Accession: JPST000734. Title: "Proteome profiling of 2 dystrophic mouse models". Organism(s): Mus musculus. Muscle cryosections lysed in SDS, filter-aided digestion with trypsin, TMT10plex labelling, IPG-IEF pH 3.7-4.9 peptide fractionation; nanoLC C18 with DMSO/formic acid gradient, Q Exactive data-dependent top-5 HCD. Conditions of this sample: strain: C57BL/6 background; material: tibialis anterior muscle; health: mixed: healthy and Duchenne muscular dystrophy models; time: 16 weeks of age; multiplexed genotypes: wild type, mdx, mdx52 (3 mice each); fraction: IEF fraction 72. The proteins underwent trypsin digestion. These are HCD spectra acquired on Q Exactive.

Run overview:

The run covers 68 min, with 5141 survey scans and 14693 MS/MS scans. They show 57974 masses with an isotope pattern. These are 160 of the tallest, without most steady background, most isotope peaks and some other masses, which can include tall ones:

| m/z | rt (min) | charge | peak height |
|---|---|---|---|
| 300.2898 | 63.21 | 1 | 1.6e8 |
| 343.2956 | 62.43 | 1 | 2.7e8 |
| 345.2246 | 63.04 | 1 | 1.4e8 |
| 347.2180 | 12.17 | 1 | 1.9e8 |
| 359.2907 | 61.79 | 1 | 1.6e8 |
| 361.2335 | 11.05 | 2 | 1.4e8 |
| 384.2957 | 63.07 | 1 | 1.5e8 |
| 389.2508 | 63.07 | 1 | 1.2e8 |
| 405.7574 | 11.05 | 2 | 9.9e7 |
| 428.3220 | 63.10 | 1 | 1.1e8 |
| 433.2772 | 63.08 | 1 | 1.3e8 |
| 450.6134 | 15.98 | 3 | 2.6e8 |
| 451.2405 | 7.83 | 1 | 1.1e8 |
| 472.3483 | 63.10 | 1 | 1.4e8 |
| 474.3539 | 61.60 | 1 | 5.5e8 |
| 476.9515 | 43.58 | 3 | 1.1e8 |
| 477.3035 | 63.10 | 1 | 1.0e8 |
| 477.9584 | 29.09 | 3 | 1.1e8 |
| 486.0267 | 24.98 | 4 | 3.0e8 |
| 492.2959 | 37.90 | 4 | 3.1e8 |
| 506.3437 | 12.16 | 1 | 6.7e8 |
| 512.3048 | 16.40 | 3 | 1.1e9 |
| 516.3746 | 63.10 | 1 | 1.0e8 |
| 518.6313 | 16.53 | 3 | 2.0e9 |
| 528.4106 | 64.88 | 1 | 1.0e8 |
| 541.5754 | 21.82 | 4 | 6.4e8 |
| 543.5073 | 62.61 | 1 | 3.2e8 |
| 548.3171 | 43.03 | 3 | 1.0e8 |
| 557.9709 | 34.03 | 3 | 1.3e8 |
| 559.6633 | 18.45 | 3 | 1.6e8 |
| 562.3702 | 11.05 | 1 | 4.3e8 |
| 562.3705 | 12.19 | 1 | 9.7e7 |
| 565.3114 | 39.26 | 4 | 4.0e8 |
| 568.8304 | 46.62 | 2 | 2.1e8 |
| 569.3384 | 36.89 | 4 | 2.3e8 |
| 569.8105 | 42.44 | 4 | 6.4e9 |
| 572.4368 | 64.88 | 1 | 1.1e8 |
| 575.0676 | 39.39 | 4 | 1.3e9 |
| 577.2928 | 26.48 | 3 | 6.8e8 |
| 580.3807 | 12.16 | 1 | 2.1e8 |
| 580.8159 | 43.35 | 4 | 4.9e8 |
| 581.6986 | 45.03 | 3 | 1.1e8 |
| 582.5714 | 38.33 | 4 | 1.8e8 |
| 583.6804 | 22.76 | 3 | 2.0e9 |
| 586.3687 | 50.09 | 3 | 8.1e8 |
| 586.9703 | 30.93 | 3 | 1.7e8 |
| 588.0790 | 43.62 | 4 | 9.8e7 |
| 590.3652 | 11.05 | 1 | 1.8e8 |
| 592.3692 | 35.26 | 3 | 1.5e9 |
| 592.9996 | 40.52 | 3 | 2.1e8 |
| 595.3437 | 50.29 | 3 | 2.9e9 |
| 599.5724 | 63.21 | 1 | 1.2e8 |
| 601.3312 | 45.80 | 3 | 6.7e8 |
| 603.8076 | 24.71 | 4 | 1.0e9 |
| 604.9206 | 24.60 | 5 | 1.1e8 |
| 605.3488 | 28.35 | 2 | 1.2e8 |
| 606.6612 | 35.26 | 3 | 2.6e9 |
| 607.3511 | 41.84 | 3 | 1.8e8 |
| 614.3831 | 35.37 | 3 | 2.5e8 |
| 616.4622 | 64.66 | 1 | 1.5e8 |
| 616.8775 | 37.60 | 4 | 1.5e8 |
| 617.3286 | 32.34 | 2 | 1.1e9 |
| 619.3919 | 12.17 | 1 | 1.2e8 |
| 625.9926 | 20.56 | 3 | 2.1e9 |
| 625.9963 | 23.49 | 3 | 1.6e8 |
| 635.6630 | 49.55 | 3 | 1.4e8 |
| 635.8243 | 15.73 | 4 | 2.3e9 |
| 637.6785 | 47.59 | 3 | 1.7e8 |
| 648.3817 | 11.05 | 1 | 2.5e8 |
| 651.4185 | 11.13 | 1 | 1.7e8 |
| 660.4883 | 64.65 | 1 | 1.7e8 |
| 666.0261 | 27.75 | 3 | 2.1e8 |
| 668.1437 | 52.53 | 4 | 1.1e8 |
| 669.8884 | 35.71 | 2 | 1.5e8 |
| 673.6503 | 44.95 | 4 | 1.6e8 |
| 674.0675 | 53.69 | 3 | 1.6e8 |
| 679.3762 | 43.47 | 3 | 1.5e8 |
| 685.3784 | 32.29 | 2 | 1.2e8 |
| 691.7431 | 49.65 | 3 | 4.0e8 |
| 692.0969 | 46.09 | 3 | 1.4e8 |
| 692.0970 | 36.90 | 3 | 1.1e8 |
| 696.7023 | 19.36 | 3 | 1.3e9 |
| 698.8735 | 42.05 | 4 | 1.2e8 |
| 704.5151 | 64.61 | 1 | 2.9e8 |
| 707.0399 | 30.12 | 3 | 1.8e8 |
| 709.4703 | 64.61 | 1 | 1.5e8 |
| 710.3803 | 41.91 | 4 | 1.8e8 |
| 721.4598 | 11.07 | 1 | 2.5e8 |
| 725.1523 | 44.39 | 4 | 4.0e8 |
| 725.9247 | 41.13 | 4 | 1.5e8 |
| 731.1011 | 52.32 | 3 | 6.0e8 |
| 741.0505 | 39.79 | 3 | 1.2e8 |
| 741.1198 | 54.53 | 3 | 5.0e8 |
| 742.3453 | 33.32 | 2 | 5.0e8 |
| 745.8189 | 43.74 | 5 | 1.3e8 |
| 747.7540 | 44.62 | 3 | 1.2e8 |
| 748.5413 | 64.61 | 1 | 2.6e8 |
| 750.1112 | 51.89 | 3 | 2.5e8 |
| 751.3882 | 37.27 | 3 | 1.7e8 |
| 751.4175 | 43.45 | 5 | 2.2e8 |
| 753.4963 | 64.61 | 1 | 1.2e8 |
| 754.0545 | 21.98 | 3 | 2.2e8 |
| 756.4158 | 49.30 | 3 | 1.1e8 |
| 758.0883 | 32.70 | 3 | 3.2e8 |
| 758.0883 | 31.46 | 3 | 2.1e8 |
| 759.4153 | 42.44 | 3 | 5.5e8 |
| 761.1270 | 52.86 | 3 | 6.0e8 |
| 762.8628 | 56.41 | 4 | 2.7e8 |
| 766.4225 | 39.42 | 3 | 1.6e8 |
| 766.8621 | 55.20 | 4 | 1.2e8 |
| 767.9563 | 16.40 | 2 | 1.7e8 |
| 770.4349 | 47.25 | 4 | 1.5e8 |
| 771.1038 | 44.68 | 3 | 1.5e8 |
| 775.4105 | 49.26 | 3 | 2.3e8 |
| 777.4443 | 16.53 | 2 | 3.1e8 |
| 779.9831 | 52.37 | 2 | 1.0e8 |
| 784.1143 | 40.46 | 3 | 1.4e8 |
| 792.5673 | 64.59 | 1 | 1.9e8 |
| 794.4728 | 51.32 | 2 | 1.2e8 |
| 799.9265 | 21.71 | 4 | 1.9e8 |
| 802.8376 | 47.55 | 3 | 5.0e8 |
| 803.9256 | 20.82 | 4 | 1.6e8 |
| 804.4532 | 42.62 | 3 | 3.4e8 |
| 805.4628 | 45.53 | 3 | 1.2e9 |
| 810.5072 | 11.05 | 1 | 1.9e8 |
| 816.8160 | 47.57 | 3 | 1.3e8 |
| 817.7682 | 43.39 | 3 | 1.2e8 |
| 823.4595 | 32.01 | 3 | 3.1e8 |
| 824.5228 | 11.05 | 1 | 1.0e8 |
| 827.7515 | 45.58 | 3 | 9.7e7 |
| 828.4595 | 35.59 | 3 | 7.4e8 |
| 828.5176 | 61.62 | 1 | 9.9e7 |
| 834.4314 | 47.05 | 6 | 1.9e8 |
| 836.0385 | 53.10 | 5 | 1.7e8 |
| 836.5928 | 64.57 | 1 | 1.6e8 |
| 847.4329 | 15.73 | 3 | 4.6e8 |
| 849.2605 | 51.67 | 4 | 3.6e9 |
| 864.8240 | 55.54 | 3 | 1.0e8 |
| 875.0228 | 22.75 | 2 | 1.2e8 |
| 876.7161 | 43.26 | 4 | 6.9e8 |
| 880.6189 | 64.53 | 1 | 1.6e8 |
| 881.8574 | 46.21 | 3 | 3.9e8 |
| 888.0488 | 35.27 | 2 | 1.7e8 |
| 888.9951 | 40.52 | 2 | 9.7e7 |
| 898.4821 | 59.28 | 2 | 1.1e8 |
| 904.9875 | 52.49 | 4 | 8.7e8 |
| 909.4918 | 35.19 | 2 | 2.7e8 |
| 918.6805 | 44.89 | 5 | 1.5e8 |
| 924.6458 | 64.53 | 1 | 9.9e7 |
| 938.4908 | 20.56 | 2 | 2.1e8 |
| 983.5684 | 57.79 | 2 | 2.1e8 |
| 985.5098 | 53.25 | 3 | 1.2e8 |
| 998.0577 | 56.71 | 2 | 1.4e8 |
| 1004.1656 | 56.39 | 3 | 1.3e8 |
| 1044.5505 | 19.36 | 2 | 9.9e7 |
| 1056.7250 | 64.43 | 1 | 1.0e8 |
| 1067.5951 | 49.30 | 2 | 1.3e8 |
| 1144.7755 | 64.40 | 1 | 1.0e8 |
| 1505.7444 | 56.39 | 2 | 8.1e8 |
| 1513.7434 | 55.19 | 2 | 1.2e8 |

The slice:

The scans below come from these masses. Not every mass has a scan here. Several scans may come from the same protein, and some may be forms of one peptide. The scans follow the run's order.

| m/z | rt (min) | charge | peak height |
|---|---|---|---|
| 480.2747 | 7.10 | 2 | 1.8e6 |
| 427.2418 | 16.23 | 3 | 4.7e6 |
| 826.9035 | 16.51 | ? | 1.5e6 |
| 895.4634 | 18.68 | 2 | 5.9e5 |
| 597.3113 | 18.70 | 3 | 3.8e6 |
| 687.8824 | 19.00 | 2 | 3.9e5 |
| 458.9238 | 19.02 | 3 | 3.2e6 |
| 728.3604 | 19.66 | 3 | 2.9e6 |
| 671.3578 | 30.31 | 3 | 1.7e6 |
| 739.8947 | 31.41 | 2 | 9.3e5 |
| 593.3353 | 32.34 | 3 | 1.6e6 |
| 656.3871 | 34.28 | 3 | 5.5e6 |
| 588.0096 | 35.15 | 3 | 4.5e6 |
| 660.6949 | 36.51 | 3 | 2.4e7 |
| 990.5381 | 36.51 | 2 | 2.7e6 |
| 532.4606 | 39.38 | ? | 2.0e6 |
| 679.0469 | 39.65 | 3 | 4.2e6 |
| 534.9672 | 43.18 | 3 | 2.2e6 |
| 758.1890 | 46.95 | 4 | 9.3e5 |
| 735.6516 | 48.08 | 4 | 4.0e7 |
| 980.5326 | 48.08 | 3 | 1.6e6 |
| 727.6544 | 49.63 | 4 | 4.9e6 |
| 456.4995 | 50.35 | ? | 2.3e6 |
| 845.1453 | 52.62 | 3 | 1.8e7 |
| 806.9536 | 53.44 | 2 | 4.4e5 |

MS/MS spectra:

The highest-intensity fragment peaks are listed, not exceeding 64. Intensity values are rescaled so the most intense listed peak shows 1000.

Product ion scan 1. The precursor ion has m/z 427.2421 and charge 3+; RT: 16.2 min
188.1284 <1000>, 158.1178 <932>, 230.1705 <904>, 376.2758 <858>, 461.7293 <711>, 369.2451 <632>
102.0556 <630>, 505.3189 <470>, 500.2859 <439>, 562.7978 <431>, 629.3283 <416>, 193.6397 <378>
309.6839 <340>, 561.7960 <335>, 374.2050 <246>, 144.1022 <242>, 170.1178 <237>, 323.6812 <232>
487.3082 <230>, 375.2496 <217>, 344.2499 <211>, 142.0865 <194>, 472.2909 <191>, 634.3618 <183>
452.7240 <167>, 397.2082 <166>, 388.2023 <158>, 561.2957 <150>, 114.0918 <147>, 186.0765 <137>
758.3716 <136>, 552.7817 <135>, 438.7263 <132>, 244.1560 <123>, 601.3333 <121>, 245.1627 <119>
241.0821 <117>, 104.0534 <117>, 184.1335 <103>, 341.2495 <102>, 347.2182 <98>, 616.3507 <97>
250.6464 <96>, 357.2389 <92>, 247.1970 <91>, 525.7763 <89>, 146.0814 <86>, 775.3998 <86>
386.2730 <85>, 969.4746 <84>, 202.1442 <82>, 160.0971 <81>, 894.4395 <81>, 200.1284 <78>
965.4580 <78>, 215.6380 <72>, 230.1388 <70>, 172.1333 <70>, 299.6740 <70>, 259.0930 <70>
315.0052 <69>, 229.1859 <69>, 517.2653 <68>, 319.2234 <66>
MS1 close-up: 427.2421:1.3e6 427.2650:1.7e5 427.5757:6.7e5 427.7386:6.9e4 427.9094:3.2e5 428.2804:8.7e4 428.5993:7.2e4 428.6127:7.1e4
Interpretation: unassigned

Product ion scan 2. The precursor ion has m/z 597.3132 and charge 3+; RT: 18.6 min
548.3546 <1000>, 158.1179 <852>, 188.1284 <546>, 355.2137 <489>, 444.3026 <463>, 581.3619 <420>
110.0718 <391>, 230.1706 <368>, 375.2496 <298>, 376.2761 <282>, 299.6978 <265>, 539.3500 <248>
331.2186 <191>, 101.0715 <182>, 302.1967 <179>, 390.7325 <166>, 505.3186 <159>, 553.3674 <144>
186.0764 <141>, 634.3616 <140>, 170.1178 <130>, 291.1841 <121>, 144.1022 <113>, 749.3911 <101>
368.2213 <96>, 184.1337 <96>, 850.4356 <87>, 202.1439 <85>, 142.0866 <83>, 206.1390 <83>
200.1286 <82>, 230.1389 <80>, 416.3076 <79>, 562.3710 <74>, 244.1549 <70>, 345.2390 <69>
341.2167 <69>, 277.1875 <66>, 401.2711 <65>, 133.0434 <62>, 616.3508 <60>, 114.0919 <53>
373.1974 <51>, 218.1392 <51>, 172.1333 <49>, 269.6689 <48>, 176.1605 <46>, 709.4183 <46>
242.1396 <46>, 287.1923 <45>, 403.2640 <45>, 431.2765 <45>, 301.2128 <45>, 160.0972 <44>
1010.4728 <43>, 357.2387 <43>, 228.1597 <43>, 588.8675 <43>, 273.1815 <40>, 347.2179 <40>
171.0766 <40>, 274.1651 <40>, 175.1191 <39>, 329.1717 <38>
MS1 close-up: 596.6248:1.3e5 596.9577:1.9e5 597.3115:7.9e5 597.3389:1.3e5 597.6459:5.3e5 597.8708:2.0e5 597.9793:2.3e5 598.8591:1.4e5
Interpretation: [+229.1629]-TLHQAC[+57.0215]TDEEK[+229.1629]
Confidence in the match: firm, 99%
From: Dynein axonemal assembly factor 5 (Dnaaf5, B9EJR8)
Explained peaks:
101.0715,immonium Q
110.0718,immonium H
133.0434,immonium C(cam)
230.1706,tag ion
244.1549,y(2)-H2O++
291.1841,b(3)++
331.2186,b(1)
355.2137,b(4)++
376.2761,y(1)
390.7325,b(5)++
416.3076,a(2)
444.3026,b(2)
505.3186,y(2)
553.3674,a(3)
581.3619,b(3)
616.3508,y(3)-H2O
634.3616,y(3)
709.4183,b(4)
749.3911,y(4)
850.4356,y(5)
1010.4728,y(6)

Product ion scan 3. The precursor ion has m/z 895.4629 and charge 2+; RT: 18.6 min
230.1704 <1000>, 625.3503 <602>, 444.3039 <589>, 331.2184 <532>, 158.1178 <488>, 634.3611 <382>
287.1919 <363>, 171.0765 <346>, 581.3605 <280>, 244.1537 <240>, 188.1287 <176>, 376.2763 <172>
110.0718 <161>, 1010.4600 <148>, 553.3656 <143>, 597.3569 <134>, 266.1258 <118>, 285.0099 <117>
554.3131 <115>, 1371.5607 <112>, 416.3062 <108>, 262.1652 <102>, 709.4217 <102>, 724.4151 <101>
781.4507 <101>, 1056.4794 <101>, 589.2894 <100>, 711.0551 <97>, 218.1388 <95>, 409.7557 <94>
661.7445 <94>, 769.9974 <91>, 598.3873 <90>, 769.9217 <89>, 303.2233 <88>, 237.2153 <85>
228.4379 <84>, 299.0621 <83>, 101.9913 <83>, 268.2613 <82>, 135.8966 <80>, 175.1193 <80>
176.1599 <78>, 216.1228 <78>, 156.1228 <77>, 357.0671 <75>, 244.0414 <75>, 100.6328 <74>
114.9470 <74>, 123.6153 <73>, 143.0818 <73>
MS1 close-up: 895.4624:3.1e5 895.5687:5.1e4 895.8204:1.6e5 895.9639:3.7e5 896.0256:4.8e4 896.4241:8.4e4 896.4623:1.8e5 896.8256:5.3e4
Same neutral mass as scan 2, at another charge and at about the same time. Recurring here: that scan's b(1), b(2), b(3), b(4), y(1), y(3) and y(6).
Interpretation: [+229.1629]-TLHQAC[+57.0215]TDEEK[+229.1629]
Confidence in the match: firm, 99%
From: Dynein axonemal assembly factor 5 (Dnaaf5, B9EJR8)
Explained peaks:
110.0718,immonium H
230.1704,tag ion
303.2233,a(1)
331.2184,b(1)
376.2763,y(1)
416.3062,a(2)
444.3039,b(2)
553.3656,a(3)
581.3605,b(3)
634.3611,y(3)
709.4217,b(4)
1010.4600,y(6)

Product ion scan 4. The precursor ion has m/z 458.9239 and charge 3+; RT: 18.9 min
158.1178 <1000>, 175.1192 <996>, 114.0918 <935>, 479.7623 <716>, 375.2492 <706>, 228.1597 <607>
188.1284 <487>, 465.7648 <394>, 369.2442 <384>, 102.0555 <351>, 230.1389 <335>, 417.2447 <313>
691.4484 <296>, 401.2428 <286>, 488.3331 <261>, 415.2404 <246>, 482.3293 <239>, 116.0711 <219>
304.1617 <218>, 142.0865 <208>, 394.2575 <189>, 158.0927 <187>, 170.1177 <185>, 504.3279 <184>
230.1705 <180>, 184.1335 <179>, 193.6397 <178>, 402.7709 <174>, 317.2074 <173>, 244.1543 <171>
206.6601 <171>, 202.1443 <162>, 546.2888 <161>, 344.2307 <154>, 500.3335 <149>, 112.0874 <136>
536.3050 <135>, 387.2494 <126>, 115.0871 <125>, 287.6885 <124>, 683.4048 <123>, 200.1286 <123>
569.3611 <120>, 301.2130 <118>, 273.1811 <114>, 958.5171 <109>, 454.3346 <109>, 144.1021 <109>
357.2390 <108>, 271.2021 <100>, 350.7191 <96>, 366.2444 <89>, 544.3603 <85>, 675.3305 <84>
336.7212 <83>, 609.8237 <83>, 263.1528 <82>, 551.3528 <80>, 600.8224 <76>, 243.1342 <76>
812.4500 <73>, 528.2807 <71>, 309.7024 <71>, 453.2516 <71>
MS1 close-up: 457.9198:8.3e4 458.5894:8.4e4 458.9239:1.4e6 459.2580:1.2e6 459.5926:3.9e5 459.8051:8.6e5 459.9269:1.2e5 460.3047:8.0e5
Interpretation: [+229.1629]-RLSNEELER
Confidence in the match: firm, 99%
From: Isoleucine--tRNA ligase, cytoplasmic (Iars1, Q8BU30)
Explained peaks:
102.0555,immonium E
112.0874,immonium R-NH3
158.0927,y(1)-NH3
175.1192,y(1)
193.6397,b(1)++
230.1705,tag ion
304.1617,y(2)
350.7191,b(4)++
415.2404,b(5)++
417.2447,y(3)
453.2516,parent-NH3+++
479.7623,b(6)++
482.3293,b(2)-NH3
528.2807,y(4)-H2O
536.3050,b(7)++
546.2888,y(4)
569.3611,b(3)-NH3
600.8224,b(8)++
675.3305,y(5)
683.4048,b(4)-NH3
812.4500,b(5)-NH3
958.5171,b(6)

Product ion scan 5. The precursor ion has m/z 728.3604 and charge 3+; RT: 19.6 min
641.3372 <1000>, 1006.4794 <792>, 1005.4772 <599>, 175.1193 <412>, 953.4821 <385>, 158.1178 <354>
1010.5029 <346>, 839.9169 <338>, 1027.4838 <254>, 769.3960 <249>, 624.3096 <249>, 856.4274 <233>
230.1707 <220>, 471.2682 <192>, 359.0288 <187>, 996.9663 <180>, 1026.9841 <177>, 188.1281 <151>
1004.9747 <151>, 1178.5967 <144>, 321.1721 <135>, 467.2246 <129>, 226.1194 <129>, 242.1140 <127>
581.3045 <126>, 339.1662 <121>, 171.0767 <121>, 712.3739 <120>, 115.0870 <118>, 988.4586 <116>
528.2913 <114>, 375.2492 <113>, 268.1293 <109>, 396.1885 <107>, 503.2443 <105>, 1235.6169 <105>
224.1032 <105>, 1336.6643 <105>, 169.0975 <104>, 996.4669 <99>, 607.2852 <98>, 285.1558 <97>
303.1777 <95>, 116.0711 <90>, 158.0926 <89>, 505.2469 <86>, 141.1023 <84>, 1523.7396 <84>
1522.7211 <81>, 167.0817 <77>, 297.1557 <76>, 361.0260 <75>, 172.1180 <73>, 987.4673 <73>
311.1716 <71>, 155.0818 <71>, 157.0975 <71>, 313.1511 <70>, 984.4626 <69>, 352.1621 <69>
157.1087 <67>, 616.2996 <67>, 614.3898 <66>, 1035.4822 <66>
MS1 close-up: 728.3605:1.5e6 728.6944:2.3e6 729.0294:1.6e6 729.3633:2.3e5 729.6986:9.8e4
Interpretation: unknown

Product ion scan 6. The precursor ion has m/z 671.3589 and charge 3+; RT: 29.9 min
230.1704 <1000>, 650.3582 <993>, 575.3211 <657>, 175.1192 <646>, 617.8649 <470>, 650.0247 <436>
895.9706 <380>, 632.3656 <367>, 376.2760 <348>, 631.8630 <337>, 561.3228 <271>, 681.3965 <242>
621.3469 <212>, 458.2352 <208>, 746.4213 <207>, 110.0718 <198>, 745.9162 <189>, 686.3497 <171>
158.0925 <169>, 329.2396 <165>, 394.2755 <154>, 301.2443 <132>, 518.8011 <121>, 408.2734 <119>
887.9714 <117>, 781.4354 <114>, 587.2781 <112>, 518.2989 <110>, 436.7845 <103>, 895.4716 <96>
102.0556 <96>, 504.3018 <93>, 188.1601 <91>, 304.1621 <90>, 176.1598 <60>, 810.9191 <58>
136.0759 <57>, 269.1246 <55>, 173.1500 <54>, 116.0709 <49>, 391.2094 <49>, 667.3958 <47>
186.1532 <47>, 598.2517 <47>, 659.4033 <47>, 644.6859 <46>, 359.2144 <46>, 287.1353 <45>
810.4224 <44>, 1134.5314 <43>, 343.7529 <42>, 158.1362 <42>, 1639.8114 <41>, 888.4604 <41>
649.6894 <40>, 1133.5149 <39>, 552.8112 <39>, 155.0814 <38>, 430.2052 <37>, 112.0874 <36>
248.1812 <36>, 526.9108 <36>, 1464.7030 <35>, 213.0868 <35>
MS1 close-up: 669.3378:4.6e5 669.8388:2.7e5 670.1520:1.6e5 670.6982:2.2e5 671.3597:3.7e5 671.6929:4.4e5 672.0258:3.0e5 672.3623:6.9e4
Interpretation: [+229.1629]-VK[+229.1629]EGM[+31.9898]NIVEAM[+15.9949]ER
Confidence in the match: good, 90%
From: Peptidyl-prolyl cis-trans isomerase A (Ppia, P17742)
Explained peaks:
102.0556,immonium E
112.0874,immonium R-NH3
158.0925,y(1)-NH3
175.1192,y(1)
230.1704,tag ion
287.1353,y(2)-NH3
301.2443,a(1)
304.1621,y(2)
329.2396,b(1)
343.7529,b(2)++
408.2734,b(3)++
436.7845,b(4)++
458.2352,y(4)-CH4SO
518.2989,b(5)++
518.8011,b(5)++ iso1
575.3211,b(6)++
587.2781,y(5)-CH4SO
631.8630,b(7)++
632.3656,b(7)++ iso1
650.0247,parent-CH4SO+++
650.3582,parent-CH4SO+++ iso1
681.3965,b(8)++
686.3497,y(6)-CH4SO
745.9162,b(9)++
746.4213,b(9)++ iso1
781.4354,b(10)++

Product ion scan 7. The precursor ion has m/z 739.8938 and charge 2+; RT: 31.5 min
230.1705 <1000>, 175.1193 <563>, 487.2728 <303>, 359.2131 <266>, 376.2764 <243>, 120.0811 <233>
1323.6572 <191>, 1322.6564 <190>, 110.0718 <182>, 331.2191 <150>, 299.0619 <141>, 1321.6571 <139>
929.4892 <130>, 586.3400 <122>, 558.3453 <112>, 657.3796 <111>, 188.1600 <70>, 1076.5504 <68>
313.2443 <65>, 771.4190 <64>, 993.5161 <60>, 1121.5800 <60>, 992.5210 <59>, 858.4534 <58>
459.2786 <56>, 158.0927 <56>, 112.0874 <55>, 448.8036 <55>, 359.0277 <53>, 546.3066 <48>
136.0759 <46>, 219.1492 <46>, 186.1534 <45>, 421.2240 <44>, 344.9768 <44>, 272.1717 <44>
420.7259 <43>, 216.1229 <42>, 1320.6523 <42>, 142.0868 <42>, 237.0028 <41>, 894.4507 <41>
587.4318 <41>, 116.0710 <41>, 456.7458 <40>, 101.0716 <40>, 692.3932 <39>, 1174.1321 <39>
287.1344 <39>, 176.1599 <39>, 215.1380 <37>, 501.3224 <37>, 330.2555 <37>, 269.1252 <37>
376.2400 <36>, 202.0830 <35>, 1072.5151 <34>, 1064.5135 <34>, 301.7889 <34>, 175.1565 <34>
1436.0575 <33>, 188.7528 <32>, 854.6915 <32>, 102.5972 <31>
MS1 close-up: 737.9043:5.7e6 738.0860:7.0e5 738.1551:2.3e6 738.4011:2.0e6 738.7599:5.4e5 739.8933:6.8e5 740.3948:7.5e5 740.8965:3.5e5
Interpretation: [+229.1629]-EQVANSAFVER
Confidence in the match: firm, 99%
From: Heat shock protein HSP 90-beta (Hsp90ab1, P11499)
Explained peaks:
101.0716,immonium Q
112.0874,immonium R-NH3
120.0811,immonium F
158.0927,y(1)-NH3
175.1193,y(1)
230.1705,tag ion
287.1344,y(2)-NH3
331.2191,a(1)
359.2131,b(1)
459.2786,a(2)
487.2728,b(2)
558.3453,a(3)
586.3400,b(3)
657.3796,b(4)
771.4190,b(5)
858.4534,b(6)
929.4892,b(7)
992.5210,y(9)
993.5161,y(9) iso1
1076.5504,b(8)

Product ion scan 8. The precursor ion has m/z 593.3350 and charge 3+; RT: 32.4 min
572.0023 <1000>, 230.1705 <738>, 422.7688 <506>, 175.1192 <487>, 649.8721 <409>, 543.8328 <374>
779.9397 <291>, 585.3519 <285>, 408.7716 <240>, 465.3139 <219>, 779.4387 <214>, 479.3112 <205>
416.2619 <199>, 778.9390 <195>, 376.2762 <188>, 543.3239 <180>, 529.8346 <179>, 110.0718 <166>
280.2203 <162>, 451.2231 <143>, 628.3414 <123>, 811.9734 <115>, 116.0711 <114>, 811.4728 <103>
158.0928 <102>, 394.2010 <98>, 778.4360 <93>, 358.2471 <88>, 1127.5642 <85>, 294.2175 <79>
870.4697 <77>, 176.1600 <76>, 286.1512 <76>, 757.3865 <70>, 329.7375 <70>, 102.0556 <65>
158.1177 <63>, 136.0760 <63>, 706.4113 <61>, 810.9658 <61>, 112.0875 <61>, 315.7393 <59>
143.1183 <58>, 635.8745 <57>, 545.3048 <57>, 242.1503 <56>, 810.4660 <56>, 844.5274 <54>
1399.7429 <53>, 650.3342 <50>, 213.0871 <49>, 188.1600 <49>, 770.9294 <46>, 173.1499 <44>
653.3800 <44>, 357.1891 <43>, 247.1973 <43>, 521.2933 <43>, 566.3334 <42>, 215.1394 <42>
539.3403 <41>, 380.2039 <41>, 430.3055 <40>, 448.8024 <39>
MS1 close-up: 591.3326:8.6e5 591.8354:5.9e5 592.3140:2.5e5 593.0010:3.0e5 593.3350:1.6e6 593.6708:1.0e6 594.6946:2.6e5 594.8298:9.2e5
Interpretation: [+229.1629]-K[+229.1629]AGEIEM[+15.9949]ELQR
Confidence in the match: firm, 99%
From: Alanine aminotransferase 2 (Gpt2, Q8BGT5)
Explained peaks:
102.0556,immonium E
112.0875,immonium R-NH3
158.0928,y(1)-NH3
175.1192,y(1)
230.1705,tag ion
286.1512,y(2)-NH3
294.2175,b(1)++
329.7375,b(2)++
358.2471,b(3)++
416.2619,y(3)
422.7688,b(4)++
479.3112,b(5)++
543.8328,b(6)++
545.3048,y(4)
572.0023,parent-CH4SO+++
628.3414,y(5)-CH4SO
757.3865,y(6)-CH4SO
844.5274,b(4)
870.4697,y(7)-CH4SO
1127.5642,y(10)-CH4SO

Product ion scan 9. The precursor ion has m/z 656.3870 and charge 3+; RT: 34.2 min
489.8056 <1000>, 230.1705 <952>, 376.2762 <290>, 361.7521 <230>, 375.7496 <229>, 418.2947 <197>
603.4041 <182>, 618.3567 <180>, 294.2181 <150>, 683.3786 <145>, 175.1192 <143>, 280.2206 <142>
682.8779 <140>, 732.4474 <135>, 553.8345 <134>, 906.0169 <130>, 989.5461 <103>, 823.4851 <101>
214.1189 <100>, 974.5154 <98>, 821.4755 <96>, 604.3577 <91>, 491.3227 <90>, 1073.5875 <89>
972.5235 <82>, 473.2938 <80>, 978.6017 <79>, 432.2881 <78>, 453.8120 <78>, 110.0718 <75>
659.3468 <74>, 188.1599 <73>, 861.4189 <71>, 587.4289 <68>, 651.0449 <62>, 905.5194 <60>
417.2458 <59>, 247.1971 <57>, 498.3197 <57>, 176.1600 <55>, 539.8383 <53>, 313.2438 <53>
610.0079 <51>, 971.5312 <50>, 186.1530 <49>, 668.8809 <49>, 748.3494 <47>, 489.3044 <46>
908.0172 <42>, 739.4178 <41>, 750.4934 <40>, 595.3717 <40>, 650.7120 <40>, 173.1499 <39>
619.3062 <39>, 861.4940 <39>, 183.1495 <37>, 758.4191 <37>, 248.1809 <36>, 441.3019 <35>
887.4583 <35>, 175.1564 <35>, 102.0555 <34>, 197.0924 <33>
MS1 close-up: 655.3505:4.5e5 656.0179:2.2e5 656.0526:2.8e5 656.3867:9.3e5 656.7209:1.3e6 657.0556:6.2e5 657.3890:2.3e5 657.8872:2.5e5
Interpretation: [+229.1629]-K[+229.1629]YIDQEELNK[+229.1629]
Confidence in the match: firm, 99%
From: Heat shock protein HSP 90-beta (Hsp90ab1, P11499) (or a close relative)
Explained peaks:
102.0555,immonium E
230.1705,tag ion
294.2181,b(1)++
375.7496,b(2)++
376.2762,y(1)
432.2881,b(3)++
473.2938,y(2)-NH3
489.8056,b(4)++
553.8345,b(5)++
587.4289,b(1)
603.4041,y(3)
618.3567,b(6)++
650.7120,parent-NH3+++
651.0449,parent-NH3+++ iso1
682.8779,b(7)++
683.3786,b(7)++ iso1
732.4474,y(4)
739.4178,b(8)++
750.4934,b(2)
861.4940,y(5)
971.5312,y(6)-H2O
972.5235,y(6)-NH3
978.6017,b(4)
989.5461,y(6)

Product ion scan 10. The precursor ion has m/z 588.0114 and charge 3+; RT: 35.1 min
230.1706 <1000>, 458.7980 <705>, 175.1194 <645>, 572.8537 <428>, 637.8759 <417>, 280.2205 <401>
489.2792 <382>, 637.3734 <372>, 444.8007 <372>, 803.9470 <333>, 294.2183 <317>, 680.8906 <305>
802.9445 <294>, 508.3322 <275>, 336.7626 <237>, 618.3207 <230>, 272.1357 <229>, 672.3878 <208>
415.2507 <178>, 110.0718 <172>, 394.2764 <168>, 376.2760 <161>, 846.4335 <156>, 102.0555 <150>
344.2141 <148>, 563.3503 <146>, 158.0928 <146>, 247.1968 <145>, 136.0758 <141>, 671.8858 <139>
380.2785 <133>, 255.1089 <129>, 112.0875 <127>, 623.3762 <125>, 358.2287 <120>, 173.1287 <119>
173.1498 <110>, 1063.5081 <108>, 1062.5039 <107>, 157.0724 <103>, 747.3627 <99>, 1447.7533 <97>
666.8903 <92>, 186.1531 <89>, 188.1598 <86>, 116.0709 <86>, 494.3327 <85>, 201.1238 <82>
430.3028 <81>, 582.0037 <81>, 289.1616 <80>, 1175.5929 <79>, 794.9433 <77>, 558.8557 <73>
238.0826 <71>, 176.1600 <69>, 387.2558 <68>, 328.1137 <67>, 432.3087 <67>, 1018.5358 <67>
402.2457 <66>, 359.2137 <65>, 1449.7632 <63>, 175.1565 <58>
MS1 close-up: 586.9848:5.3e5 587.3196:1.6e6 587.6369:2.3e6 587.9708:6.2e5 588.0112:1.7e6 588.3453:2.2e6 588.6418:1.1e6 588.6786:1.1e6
Interpretation: [+229.1629]-K[+229.1629]LSEVEESINR
Confidence in the match: firm, 99%
From: COMM domain-containing protein 1 (Commd1, Q8K4M5)
Explained peaks:
102.0555,immonium E
112.0875,immonium R-NH3
158.0928,y(1)-NH3
173.1287,LS-CO internal
175.1194,y(1)
201.1238,LS internal
230.1706,tag ion
272.1357,y(2)-NH3
289.1616,y(2)
294.2183,b(1)++
394.2764,b(3)++
402.2457,y(3)
458.7980,b(4)++
489.2792,y(4)
508.3322,b(5)++
572.8537,b(6)++
582.0037,parent-H2O+++
618.3207,y(5)
637.3734,b(7)++
637.8759,b(7)++ iso1
671.8858,b(8)-H2O++
672.3878,b(8)-H2O++ iso1
680.8906,b(8)++
747.3627,y(6)
846.4335,y(7)
1062.5039,y(9)
1063.5081,y(9) iso1
1175.5929,y(10)

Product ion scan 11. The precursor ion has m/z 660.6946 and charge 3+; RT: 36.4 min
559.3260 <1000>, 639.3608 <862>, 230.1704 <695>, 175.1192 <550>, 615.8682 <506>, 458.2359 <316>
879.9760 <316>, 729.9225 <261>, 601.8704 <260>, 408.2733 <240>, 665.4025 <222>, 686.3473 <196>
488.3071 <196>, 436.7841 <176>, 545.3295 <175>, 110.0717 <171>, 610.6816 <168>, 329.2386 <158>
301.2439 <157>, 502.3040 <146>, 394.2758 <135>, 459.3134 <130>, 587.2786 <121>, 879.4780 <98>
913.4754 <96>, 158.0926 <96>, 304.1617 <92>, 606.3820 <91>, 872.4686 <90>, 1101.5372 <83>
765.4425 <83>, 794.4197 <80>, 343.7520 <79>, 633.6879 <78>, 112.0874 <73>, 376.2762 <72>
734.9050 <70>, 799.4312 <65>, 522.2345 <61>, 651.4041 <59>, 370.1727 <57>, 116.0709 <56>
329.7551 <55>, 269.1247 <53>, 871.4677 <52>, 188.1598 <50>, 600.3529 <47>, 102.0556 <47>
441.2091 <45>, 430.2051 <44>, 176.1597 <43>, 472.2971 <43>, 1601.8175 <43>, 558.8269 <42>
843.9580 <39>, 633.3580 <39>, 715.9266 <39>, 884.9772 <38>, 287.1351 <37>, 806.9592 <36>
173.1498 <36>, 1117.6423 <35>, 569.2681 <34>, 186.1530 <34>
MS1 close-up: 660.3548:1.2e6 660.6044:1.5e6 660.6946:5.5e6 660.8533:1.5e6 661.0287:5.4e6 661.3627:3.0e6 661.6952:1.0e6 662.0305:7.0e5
Relative to scan 6, the neutral mass is about 31.99 Da lighter. Shared peaks include scan 6's b(1), b(2)++, b(3)++, b(4)++, y(1) and y(2). Moved by the same mass, divided by the ion's charge: scan 6's b(5)++ to 502.3040, b(6)++ to 559.3260, b(7)++ to 615.8682, b(8)++ to 665.4025, b(9)++ to 729.9225.
Interpretation: [+229.1629]-VK[+229.1629]EGMNIVEAM[+15.9949]ER
Confidence in the match: firm, 99%
From: Peptidyl-prolyl cis-trans isomerase A (Ppia, P17742)
Explained peaks:
102.0556,immonium E
112.0874,immonium R-NH3
158.0926,y(1)-NH3
175.1192,y(1)
230.1704,tag ion
287.1351,y(2)-NH3
301.2439,a(1)
304.1617,y(2)
329.2386,b(1)
343.7520,b(2)++
408.2733,b(3)++
436.7841,b(4)++
458.2359,y(4)-CH4SO
502.3040,b(5)++
522.2345,y(4)
559.3260,b(6)++
587.2786,y(5)-CH4SO
615.8682,b(7)++
639.3608,parent-CH4SO+++
665.4025,b(8)++
686.3473,y(6)-CH4SO
729.9225,b(9)++
765.4425,b(10)++
799.4312,y(7)-CH4SO
913.4754,y(8)-CH4SO
1101.5372,y(10)-CH4SO
1117.6423,b(6)

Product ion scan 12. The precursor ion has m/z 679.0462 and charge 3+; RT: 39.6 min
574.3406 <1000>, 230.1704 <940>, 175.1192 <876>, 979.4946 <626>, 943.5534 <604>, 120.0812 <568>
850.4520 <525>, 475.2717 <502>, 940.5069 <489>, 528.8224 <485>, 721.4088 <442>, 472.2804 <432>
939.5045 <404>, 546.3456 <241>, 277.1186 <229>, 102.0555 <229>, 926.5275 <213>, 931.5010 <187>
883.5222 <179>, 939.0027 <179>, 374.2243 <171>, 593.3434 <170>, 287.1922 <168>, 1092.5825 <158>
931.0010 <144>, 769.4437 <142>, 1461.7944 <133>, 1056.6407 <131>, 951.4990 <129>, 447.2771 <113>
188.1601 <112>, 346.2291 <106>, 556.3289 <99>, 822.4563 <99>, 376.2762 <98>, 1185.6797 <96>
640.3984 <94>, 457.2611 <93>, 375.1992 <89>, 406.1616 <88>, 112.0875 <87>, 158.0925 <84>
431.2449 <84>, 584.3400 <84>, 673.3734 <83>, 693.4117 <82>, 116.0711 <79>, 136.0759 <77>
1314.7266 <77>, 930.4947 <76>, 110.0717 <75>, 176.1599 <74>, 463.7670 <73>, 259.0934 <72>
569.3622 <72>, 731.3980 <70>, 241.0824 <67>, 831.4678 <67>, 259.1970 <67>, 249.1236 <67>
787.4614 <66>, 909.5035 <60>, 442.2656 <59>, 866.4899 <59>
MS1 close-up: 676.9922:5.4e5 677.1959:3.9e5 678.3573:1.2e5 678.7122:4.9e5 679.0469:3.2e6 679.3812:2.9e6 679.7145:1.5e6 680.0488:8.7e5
Interpretation: [+229.1629]-GSTVFEELPNK[+229.1629]AER
Confidence in the match: firm, 99%
From: Lactotransferrin (Ltf, P08071)
Explained peaks:
102.0555,immonium E
112.0875,immonium R-NH3
120.0812,immonium F
158.0925,y(1)-NH3
175.1192,y(1)
230.1704,tag ion
241.0824,EE-H2O internal
249.1236,FE-CO internal
259.0934,EE internal
259.1970,a(1)
277.1186,FE internal
287.1922,b(1)
346.2291,a(2)
374.2243,b(2)
375.1992,y(3)
406.1616,FEE internal
447.2771,a(3)
457.2611,b(3)-H2O
463.7670,y(6)-NH3++
472.2804,y(6)++
475.2717,b(3)
528.8224,y(7)++
546.3456,a(4)
556.3289,b(4)-H2O
569.3622,PNK[+229.1629] internal
574.3406,b(4)
584.3400,y(8)-H2O++
593.3434,y(8)++
640.3984,PNK[+229.1629]A internal
673.3734,parent-NH3+++
693.4117,a(5)
721.4088,b(5)
731.3980,y(10)++
769.4437,PNK[+229.1629]AE internal
822.4563,b(11)-NH3++
850.4520,b(6)
866.4899,b(12)++
926.5275,y(6)-NH3
943.5534,y(6)
951.4990,a(7)
979.4946,b(7)
1056.6407,y(7)
1092.5825,b(8)
1185.6797,y(8)
1314.7266,y(9)
1461.7944,y(10)

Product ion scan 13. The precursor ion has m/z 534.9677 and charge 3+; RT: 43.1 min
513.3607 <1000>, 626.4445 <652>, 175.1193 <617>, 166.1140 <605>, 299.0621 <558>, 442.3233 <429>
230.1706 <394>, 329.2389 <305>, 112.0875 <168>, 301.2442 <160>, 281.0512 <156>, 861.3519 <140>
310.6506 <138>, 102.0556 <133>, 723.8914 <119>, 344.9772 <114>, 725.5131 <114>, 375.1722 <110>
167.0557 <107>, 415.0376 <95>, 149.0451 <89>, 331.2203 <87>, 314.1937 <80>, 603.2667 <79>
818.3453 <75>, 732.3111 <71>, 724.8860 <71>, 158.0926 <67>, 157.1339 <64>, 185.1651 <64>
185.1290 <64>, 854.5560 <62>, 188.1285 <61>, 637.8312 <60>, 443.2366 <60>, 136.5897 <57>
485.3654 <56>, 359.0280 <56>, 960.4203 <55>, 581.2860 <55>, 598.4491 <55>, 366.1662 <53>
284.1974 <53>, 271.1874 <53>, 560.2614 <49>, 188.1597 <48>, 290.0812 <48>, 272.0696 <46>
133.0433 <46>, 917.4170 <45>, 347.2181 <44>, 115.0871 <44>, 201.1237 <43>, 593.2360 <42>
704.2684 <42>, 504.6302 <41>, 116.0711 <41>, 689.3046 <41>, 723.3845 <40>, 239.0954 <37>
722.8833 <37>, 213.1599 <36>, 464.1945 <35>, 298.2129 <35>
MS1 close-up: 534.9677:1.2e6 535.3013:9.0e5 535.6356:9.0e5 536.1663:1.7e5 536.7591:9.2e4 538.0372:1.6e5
Interpretation: [+229.1629]-VLALVEEC[+57.0215]ERR
Confidence in the match: firm, 99%
From: Tuftelin-interacting protein 11 (Tfip11, Q9ERA6)
Explained peaks:
102.0556,immonium E
112.0875,immonium R-NH3
133.0433,immonium C(cam)
157.1339,LA-CO internal
158.0926,y(1)-NH3
166.1140,y(2)++
175.1193,y(1)
185.1290,LA internal
185.1651,LV-CO internal
213.1599,LV internal
230.1706,tag ion
272.0696,EC[+57.0215]-H2O internal
284.1974,ALV internal
290.0812,EC[+57.0215] internal
298.2129,LAL internal
301.2442,a(1)
310.6506,y(4)++
314.1937,y(2)-NH3
329.2389,b(1)
331.2203,y(2)
366.1662,y(5)-H2O++
375.1722,y(5)++
442.3233,b(2)
443.2366,y(3)-NH3
485.3654,a(3)
513.3607,b(3)
581.2860,y(9)++
598.4491,a(4)
603.2667,y(4)-NH3
626.4445,b(4)
637.8312,y(10)++
725.5131,b(5)
732.3111,y(5)-NH3
854.5560,b(6)
861.3519,y(6)-NH3
960.4203,y(7)-NH3

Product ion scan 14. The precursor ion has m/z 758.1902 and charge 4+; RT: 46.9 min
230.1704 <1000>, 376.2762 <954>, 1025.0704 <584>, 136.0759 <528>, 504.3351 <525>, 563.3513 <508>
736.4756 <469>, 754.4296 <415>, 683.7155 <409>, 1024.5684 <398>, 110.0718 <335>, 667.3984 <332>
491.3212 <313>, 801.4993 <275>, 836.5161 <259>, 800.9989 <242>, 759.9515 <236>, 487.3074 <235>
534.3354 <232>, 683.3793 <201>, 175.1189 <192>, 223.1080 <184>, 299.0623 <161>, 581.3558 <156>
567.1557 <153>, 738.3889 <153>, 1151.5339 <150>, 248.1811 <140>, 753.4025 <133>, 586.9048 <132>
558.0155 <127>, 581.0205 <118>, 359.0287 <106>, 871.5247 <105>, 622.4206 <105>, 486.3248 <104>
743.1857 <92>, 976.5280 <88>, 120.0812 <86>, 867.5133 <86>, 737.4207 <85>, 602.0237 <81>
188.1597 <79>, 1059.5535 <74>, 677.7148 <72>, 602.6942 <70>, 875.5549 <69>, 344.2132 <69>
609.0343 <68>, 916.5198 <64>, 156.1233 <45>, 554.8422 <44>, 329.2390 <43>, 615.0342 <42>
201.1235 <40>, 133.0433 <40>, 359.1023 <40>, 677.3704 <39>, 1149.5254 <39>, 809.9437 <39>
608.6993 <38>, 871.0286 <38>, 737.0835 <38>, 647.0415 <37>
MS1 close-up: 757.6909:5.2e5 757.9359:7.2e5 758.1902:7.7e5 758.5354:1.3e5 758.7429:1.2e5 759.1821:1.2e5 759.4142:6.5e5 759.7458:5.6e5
Interpretation: [+229.1629]-K[+229.1629]K[+229.1629]VEALDEAC[+57.0215]TDLLSYQK[+229.1629] at M+2
Confidence in the match: firm, 99%
From: Phosphorylase b kinase regulatory subunit alpha, skeletal muscle isoform (Phka1, P18826)
Explained peaks:
133.0433,immonium C(cam)
136.0759,immonium Y
201.1235,LS internal
230.1704,tag ion
376.2762,y(1)
486.3248,y(2)-H2O
487.3074,y(2)-NH3
491.3212,b(7)+++
504.3351,y(2)
534.3354,b(8)+++
558.0155,b(9)+++
586.9048,b(4)++
622.4206,b(5)++
667.3984,y(3)
683.3793,b(12)+++
683.7155,b(12)+++ iso1
736.4756,b(7)++
754.4296,y(4)
800.9989,b(8)++
801.4993,b(8)++ iso1
836.5161,b(9)++
867.5133,y(5)
1024.5684,b(12)++
1025.0704,b(12)++ iso1

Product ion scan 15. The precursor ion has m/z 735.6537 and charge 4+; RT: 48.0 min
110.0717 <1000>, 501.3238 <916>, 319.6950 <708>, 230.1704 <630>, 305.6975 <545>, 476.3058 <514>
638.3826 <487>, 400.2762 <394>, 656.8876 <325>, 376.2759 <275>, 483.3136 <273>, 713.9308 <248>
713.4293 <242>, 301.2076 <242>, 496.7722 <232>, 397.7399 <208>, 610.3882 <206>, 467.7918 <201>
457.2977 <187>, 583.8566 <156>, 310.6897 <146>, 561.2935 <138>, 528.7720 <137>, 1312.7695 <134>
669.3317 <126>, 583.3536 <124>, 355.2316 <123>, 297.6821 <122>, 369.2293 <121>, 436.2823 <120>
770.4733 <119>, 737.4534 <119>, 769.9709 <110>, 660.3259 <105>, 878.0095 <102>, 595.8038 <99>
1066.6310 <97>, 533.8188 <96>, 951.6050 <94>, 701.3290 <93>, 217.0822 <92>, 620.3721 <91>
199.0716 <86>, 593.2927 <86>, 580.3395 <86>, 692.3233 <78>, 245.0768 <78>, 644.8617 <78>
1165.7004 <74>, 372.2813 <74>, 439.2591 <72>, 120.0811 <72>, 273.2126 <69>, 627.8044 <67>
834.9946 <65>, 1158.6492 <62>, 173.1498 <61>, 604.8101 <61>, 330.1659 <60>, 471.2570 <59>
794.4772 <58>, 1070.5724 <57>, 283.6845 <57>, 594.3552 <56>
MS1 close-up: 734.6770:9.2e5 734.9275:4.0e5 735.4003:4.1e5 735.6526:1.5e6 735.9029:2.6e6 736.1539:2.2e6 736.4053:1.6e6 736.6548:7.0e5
Interpretation: [+229.1629]-AVTHVGM[+15.9949]DESEIIFVDW[+31.9898]K[+229.1629]K[+229.1629]
Confidence in the match: good, 90%
From: Alpha-1-acid glycoprotein 2 (Orm2, P07361) (or a close relative)
Explained peaks:
110.0717,immonium H
120.0811,immonium F
199.0716,ES-H2O internal
217.0822,ES internal
230.1704,tag ion
245.0768,DE internal
273.2126,a(1)
301.2076,b(1)
310.6897,b(4)-H2O++
319.6950,b(4)++
330.1659,SEI internal
369.2293,b(5)++
372.2813,a(2)
376.2759,y(1)
397.7399,b(6)++
400.2762,b(2)
467.7918,y(3)-NH3++
471.2570,b(7)++
476.3058,y(3)++
483.3136,b(3)-H2O
501.3238,b(3)
528.7720,b(8)++
533.8188,y(4)++
583.3536,y(5)++
583.8566,y(5)++ iso1
593.2927,b(9)++
610.3882,a(4)
620.3721,b(4)-H2O
627.8044,b(10)-H2O++
638.3826,b(4)
656.8876,y(6)++
692.3233,b(11)-H2O++
701.3290,b(11)++
713.4293,y(7)++
713.9308,y(7)++ iso1
737.4534,b(5)
769.9709,y(8)++
770.4733,y(8)++ iso1
794.4772,b(6)
878.0095,y(10)++
951.6050,y(3)
1066.6310,y(4)
1165.7004,y(5)
1312.7695,y(6)

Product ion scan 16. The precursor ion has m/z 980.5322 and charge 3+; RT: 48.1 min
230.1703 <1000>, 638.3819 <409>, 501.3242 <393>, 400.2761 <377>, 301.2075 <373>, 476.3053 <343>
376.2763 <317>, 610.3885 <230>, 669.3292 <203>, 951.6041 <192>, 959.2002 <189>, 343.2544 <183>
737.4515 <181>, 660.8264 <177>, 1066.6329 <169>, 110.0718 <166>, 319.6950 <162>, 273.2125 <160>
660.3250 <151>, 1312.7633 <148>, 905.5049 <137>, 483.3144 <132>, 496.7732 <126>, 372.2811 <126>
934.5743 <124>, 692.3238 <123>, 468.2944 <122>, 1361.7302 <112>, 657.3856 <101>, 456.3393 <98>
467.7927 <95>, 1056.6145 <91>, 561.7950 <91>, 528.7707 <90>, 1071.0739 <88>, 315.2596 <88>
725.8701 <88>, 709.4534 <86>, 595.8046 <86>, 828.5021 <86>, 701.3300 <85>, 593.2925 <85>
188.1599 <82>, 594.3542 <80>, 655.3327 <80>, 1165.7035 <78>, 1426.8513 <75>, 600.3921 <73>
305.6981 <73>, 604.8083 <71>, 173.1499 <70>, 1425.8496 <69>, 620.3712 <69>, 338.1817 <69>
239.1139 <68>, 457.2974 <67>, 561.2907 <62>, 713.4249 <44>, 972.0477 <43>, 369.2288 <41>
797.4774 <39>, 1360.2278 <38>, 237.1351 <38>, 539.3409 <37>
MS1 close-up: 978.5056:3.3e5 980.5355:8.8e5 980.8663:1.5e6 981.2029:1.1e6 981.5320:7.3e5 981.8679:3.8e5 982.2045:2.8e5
Same neutral mass as scan 15, in a different charge state and at about the same time. Shared peaks include that scan's b(11)++, y(1), y(3), y(3)++, y(4), y(5), y(6) and y(7)++.
Interpretation: [+229.1629]-AVTHVGM[+15.9949]DESEIIFVDW[+31.9898]K[+229.1629]K[+229.1629]
Confidence in the match: good, 90%
From: Alpha-1-acid glycoprotein 2 (Orm2, P07361) (or a close relative)
Explained peaks:
110.0718,immonium H
230.1703,tag ion
237.1351,HV internal
239.1139,TH internal
273.2125,a(1)
301.2075,b(1)
319.6950,b(4)++
338.1817,VTH internal
369.2288,b(5)++
372.2811,a(2)
376.2763,y(1)
400.2761,b(2)
467.7927,y(3)-NH3++
476.3053,y(3)++
483.3144,b(3)-H2O
501.3242,b(3)
528.7707,b(8)++
593.2925,b(9)++
610.3885,a(4)
620.3712,b(4)-H2O
638.3819,b(4)
692.3238,b(11)-H2O++
701.3300,b(11)++
709.4534,a(5)
713.4249,y(7)++
737.4515,b(5)
934.5743,y(3)-NH3
951.6041,y(3)
959.2002,parent-CH4SO+++
1066.6329,y(4)
1165.7035,y(5)
1312.7633,y(6)
1425.8496,y(7)
1426.8513,y(7) iso1

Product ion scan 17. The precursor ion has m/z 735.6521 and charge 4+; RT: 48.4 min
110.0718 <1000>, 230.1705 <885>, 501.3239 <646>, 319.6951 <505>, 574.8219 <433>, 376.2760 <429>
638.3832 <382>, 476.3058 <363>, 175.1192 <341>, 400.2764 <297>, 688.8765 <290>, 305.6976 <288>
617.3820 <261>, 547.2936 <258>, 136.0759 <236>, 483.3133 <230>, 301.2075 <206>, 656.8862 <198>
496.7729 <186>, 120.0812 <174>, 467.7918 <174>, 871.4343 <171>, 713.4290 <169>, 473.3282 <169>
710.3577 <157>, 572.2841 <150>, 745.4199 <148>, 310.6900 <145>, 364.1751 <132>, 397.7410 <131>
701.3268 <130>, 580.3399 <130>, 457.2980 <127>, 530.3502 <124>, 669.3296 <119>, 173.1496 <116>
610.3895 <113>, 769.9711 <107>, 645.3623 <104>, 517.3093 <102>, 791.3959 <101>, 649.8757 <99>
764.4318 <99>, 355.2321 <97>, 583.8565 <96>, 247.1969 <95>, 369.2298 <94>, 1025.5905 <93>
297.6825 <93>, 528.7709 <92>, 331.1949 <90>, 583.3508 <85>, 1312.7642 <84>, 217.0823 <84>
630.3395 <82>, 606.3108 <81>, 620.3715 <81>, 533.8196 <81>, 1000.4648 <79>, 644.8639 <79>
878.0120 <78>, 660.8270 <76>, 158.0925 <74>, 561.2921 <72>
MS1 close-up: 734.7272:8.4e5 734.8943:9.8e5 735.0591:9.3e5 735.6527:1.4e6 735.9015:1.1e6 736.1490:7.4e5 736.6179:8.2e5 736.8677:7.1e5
Same neutral mass as scan 16, in a different charge state and at about the same time. Shared peaks include that scan's b(4)++, b(5)++, b(8)++, b(11)++, y(1), y(3)++, y(6) and y(7)++.
Interpretation: [+229.1629]-AVTHVGM[+15.9949]DESEIIFVDW[+31.9898]K[+229.1629]K[+229.1629]
Confidence in the match: good, 90%
From: Alpha-1-acid glycoprotein 2 (Orm2, P07361) (or a close relative)
Explained peaks:
110.0718,immonium H
120.0812,immonium F
217.0823,ES internal
230.1705,tag ion
301.2075,b(1)
310.6900,b(4)-H2O++
319.6951,b(4)++
369.2298,b(5)++
376.2760,y(1)
397.7410,b(6)++
400.2764,b(2)
467.7918,y(3)-NH3++
473.3282,a(3)
476.3058,y(3)++
483.3133,b(3)-H2O
501.3239,b(3)
528.7709,b(8)++
533.8196,y(4)++
583.3508,y(5)++
583.8565,y(5)++ iso1
610.3895,a(4)
620.3715,b(4)-H2O
638.3832,b(4)
656.8862,y(6)++
701.3268,b(11)++
713.4290,y(7)++
769.9711,y(8)++
878.0120,y(10)++
1312.7642,y(6)

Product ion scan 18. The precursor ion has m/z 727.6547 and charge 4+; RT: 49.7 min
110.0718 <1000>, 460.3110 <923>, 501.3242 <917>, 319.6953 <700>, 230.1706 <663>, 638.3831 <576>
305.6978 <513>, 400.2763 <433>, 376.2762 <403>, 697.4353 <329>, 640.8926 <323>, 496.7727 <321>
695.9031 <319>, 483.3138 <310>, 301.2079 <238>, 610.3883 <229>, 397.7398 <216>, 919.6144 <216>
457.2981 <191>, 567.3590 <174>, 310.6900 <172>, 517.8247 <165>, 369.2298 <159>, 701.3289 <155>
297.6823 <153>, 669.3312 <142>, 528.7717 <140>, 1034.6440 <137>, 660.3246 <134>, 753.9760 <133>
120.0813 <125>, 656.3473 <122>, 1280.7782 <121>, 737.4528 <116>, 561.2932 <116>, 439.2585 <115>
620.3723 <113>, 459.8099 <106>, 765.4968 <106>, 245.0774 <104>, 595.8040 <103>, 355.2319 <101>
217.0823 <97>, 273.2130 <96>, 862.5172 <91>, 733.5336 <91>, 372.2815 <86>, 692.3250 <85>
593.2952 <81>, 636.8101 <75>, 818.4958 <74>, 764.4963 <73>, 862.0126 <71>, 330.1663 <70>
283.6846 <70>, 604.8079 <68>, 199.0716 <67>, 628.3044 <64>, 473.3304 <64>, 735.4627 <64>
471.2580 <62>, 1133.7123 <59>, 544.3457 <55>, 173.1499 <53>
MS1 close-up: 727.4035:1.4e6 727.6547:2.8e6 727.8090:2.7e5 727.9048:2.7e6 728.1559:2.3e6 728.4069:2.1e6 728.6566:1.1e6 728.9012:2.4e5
Compared with scan 16, the neutral mass is about 31.99 Da lighter. Shared peaks include that scan's b(4), b(4)++, b(5), b(5)++, b(8)++, b(9)++, b(11)++ and y(1). Shifted by that mass, divided by the ion's charge: that scan's y(3) to 919.6144, y(3)++ to 460.3110, y(4) to 1034.6440, y(5) to 1133.7123, y(6) to 1280.7782.
Interpretation: [+229.1629]-AVTHVGM[+15.9949]DESEIIFVDWK[+229.1629]K[+229.1629]
Confidence in the match: firm, 99%
From: Alpha-1-acid glycoprotein 2 (Orm2, P07361) (or a close relative)
Explained peaks:
110.0718,immonium H
120.0813,immonium F
199.0716,ES-H2O internal
217.0823,ES internal
230.1706,tag ion
245.0774,DE internal
273.2130,a(1)
301.2079,b(1)
310.6900,b(4)-H2O++
319.6953,b(4)++
330.1663,SEI internal
369.2298,b(5)++
372.2815,a(2)
376.2762,y(1)
397.7398,b(6)++
400.2763,b(2)
460.3110,y(3)++
471.2580,b(7)++
473.3304,a(3)
483.3138,b(3)-H2O
501.3242,b(3)
517.8247,y(4)++
528.7717,b(8)++
544.3457,WK[+229.1629] internal
567.3590,y(5)++
593.2952,b(9)++
610.3883,a(4)
620.3723,b(4)-H2O
636.8101,b(10)++
638.3831,b(4)
640.8926,y(6)++
692.3250,b(11)-H2O++
697.4353,y(7)++
701.3289,b(11)++
733.5336,y(2)
737.4528,b(5)
753.9760,y(8)++
818.4958,y(9)++
862.0126,y(10)++
862.5172,y(10)++ iso1
919.6144,y(3)
1034.6440,y(4)
1133.7123,y(5)
1280.7782,y(6)

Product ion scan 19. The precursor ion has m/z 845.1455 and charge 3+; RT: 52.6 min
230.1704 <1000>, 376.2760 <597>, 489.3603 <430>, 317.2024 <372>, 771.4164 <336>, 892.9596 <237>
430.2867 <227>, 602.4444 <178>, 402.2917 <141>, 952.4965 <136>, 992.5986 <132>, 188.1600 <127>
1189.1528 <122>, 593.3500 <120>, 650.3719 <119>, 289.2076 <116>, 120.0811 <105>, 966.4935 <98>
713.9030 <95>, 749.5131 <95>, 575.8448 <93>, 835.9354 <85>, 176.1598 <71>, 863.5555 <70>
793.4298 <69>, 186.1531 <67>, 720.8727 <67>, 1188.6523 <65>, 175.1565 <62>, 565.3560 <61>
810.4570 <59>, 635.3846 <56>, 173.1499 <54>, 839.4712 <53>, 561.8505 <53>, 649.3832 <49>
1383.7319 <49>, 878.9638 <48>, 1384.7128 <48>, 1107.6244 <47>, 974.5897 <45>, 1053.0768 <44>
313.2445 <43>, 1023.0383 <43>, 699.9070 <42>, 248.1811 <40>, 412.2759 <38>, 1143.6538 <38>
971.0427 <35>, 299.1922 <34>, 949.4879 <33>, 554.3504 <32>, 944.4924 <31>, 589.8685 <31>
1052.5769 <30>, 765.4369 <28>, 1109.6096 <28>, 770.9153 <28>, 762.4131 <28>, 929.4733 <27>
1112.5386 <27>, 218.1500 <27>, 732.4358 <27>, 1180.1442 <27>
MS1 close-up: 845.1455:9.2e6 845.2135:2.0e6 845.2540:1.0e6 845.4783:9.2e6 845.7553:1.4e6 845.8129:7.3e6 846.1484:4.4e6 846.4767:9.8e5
Interpretation: [+229.1629]-SIYGE[+14.0157]K[+229.1629]FEDENFILK[+229.1629]
Confidence in the match: good, 90%
From: Peptidyl-prolyl cis-trans isomerase A (Ppia, P17742)
Explained peaks:
120.0811,immonium F
230.1704,tag ion
289.2076,a(1)
317.2024,b(1)
376.2760,y(1)
402.2917,a(2)
412.2759,b(2)-H2O
430.2867,b(2)
489.3603,y(2)
565.3560,a(3)
575.8448,b(6)++
593.3500,b(3)
602.4444,y(3)
649.3832,b(7)++
650.3719,b(4)
713.9030,b(8)++
749.5131,y(4)
762.4131,b(9)-H2O++
765.4369,a(5)
771.4164,b(9)++
793.4298,b(5)
835.9354,b(10)++
839.4712,parent-NH3+++
863.5555,y(5)
892.9596,b(11)++
966.4935,b(12)++
971.0427,y(12)++
974.5897,y(6)-H2O
992.5986,y(6)
1023.0383,b(13)++
1052.5769,y(13)++
1053.0768,y(13)++ iso1
1107.6244,y(7)
1383.7319,y(9)

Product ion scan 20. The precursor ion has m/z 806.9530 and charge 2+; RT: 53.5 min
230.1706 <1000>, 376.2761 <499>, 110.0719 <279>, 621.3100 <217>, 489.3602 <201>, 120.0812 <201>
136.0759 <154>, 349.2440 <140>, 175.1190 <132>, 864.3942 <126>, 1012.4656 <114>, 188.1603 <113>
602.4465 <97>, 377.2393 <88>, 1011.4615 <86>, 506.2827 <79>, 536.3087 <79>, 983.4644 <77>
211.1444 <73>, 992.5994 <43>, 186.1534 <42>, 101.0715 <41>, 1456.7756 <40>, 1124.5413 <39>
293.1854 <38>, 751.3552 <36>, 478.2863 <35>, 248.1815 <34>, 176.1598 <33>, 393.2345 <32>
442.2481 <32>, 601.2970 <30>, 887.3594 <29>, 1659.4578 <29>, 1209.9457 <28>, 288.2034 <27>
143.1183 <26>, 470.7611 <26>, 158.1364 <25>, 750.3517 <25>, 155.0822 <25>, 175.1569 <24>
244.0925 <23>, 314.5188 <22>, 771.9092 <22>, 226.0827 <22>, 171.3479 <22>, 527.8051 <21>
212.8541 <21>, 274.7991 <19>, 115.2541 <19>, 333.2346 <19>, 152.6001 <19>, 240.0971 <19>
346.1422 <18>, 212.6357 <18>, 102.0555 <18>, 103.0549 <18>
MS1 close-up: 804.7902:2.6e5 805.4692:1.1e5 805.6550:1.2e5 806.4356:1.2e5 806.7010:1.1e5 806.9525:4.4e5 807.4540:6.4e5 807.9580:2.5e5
Compared with scan 19, the neutral mass is about 920.52 Da lighter. Recurring here: scan 19's y(1), y(2), y(3) and y(6).
Interpretation: [+229.1629]-FEDENFILK[+229.1629]
Confidence in the match: firm, 99%
From: Peptidyl-prolyl cis-trans isomerase A (Ppia, P17742)
Explained peaks:
102.0555,immonium E
120.0812,immonium F
230.1706,tag ion
349.2440,a(1)
376.2761,y(1)
377.2393,b(1)
478.2863,a(2)
489.3602,y(2)
506.2827,b(2)
602.4465,y(3)
621.3100,b(3)
750.3517,b(4)
864.3942,b(5)
983.4644,a(6)
992.5994,y(6)
1011.4615,b(6)
1124.5413,b(7)

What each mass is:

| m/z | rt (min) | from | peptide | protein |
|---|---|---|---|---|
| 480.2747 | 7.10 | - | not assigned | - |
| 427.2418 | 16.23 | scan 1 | not assigned | - |
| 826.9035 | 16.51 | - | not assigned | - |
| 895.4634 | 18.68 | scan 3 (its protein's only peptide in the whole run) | [+229.1629]-TLHQAC[+57.0215]TDEEK[+229.1629] | Dnaaf5 (rests on one peptide) |
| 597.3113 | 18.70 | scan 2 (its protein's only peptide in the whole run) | [+229.1629]-TLHQAC[+57.0215]TDEEK[+229.1629] | Dnaaf5 (rests on one peptide) |
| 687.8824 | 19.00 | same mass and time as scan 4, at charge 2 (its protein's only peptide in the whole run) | [+229.1629]-RLSNEELER | Iars1 (rests on one peptide) |
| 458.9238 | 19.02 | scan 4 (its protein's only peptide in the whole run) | [+229.1629]-RLSNEELER | Iars1 (rests on one peptide) |
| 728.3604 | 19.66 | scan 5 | not assigned | - |
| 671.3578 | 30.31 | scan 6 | [+229.1629]-VK[+229.1629]EGM[+31.9898]NIVEAM[+15.9949]ER | Ppia |
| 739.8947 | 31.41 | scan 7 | [+229.1629]-EQVANSAFVER | Hsp90ab1 |
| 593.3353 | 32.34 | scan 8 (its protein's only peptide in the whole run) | [+229.1629]-K[+229.1629]AGEIEM[+15.9949]ELQR | Gpt2 (rests on one peptide) |
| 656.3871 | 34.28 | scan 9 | [+229.1629]-K[+229.1629]YIDQEELNK[+229.1629] | Hsp90ab1 (or a close relative) |
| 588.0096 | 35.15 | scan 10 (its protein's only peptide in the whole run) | [+229.1629]-K[+229.1629]LSEVEESINR | Commd1 (rests on one peptide) |
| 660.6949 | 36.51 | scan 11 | [+229.1629]-VK[+229.1629]EGMNIVEAM[+15.9949]ER | Ppia |
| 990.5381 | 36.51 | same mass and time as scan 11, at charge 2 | [+229.1629]-VK[+229.1629]EGMNIVEAM[+15.9949]ER | Ppia |
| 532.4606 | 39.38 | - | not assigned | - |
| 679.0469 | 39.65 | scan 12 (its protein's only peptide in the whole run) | [+229.1629]-GSTVFEELPNK[+229.1629]AER | Ltf (rests on one peptide) |
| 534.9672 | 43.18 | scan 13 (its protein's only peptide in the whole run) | [+229.1629]-VLALVEEC[+57.0215]ERR | Tfip11 (rests on one peptide) |
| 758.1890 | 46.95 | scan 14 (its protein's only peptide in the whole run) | [+229.1629]-K[+229.1629]K[+229.1629]VEALDEAC[+57.0215]TDLLSYQK[+229.1629] at M+2 | Phka1 (rests on one peptide) |
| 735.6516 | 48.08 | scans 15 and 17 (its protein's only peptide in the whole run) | [+229.1629]-AVTHVGM[+15.9949]DESEIIFVDW[+31.9898]K[+229.1629]K[+229.1629] | Orm2 (or a close relative) (rests on one peptide) |
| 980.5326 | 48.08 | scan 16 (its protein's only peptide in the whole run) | [+229.1629]-AVTHVGM[+15.9949]DESEIIFVDW[+31.9898]K[+229.1629]K[+229.1629] | Orm2 (or a close relative) (rests on one peptide) |
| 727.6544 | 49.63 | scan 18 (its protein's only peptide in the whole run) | [+229.1629]-AVTHVGM[+15.9949]DESEIIFVDWK[+229.1629]K[+229.1629] | Orm2 (or a close relative) (rests on one peptide) |
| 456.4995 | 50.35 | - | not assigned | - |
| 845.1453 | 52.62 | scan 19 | [+229.1629]-SIYGE[+14.0157]K[+229.1629]FEDENFILK[+229.1629] | Ppia |
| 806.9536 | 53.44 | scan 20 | [+229.1629]-FEDENFILK[+229.1629] | Ppia |

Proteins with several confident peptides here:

- Scans 6, 11, 19 and 20: 3 peptides of Peptidyl-prolyl cis-trans isomerase A (Ppia, P17742). These scans cover residues 77-91 and 132-144 of its 164 residues.
- Scans 7 and 9: 2 peptides of Heat shock protein HSP 90-beta (Hsp90ab1, P11499). These scans cover residues 275-284 and 492-502 of its 724 residues. 1 of the peptides could also come from a close relative.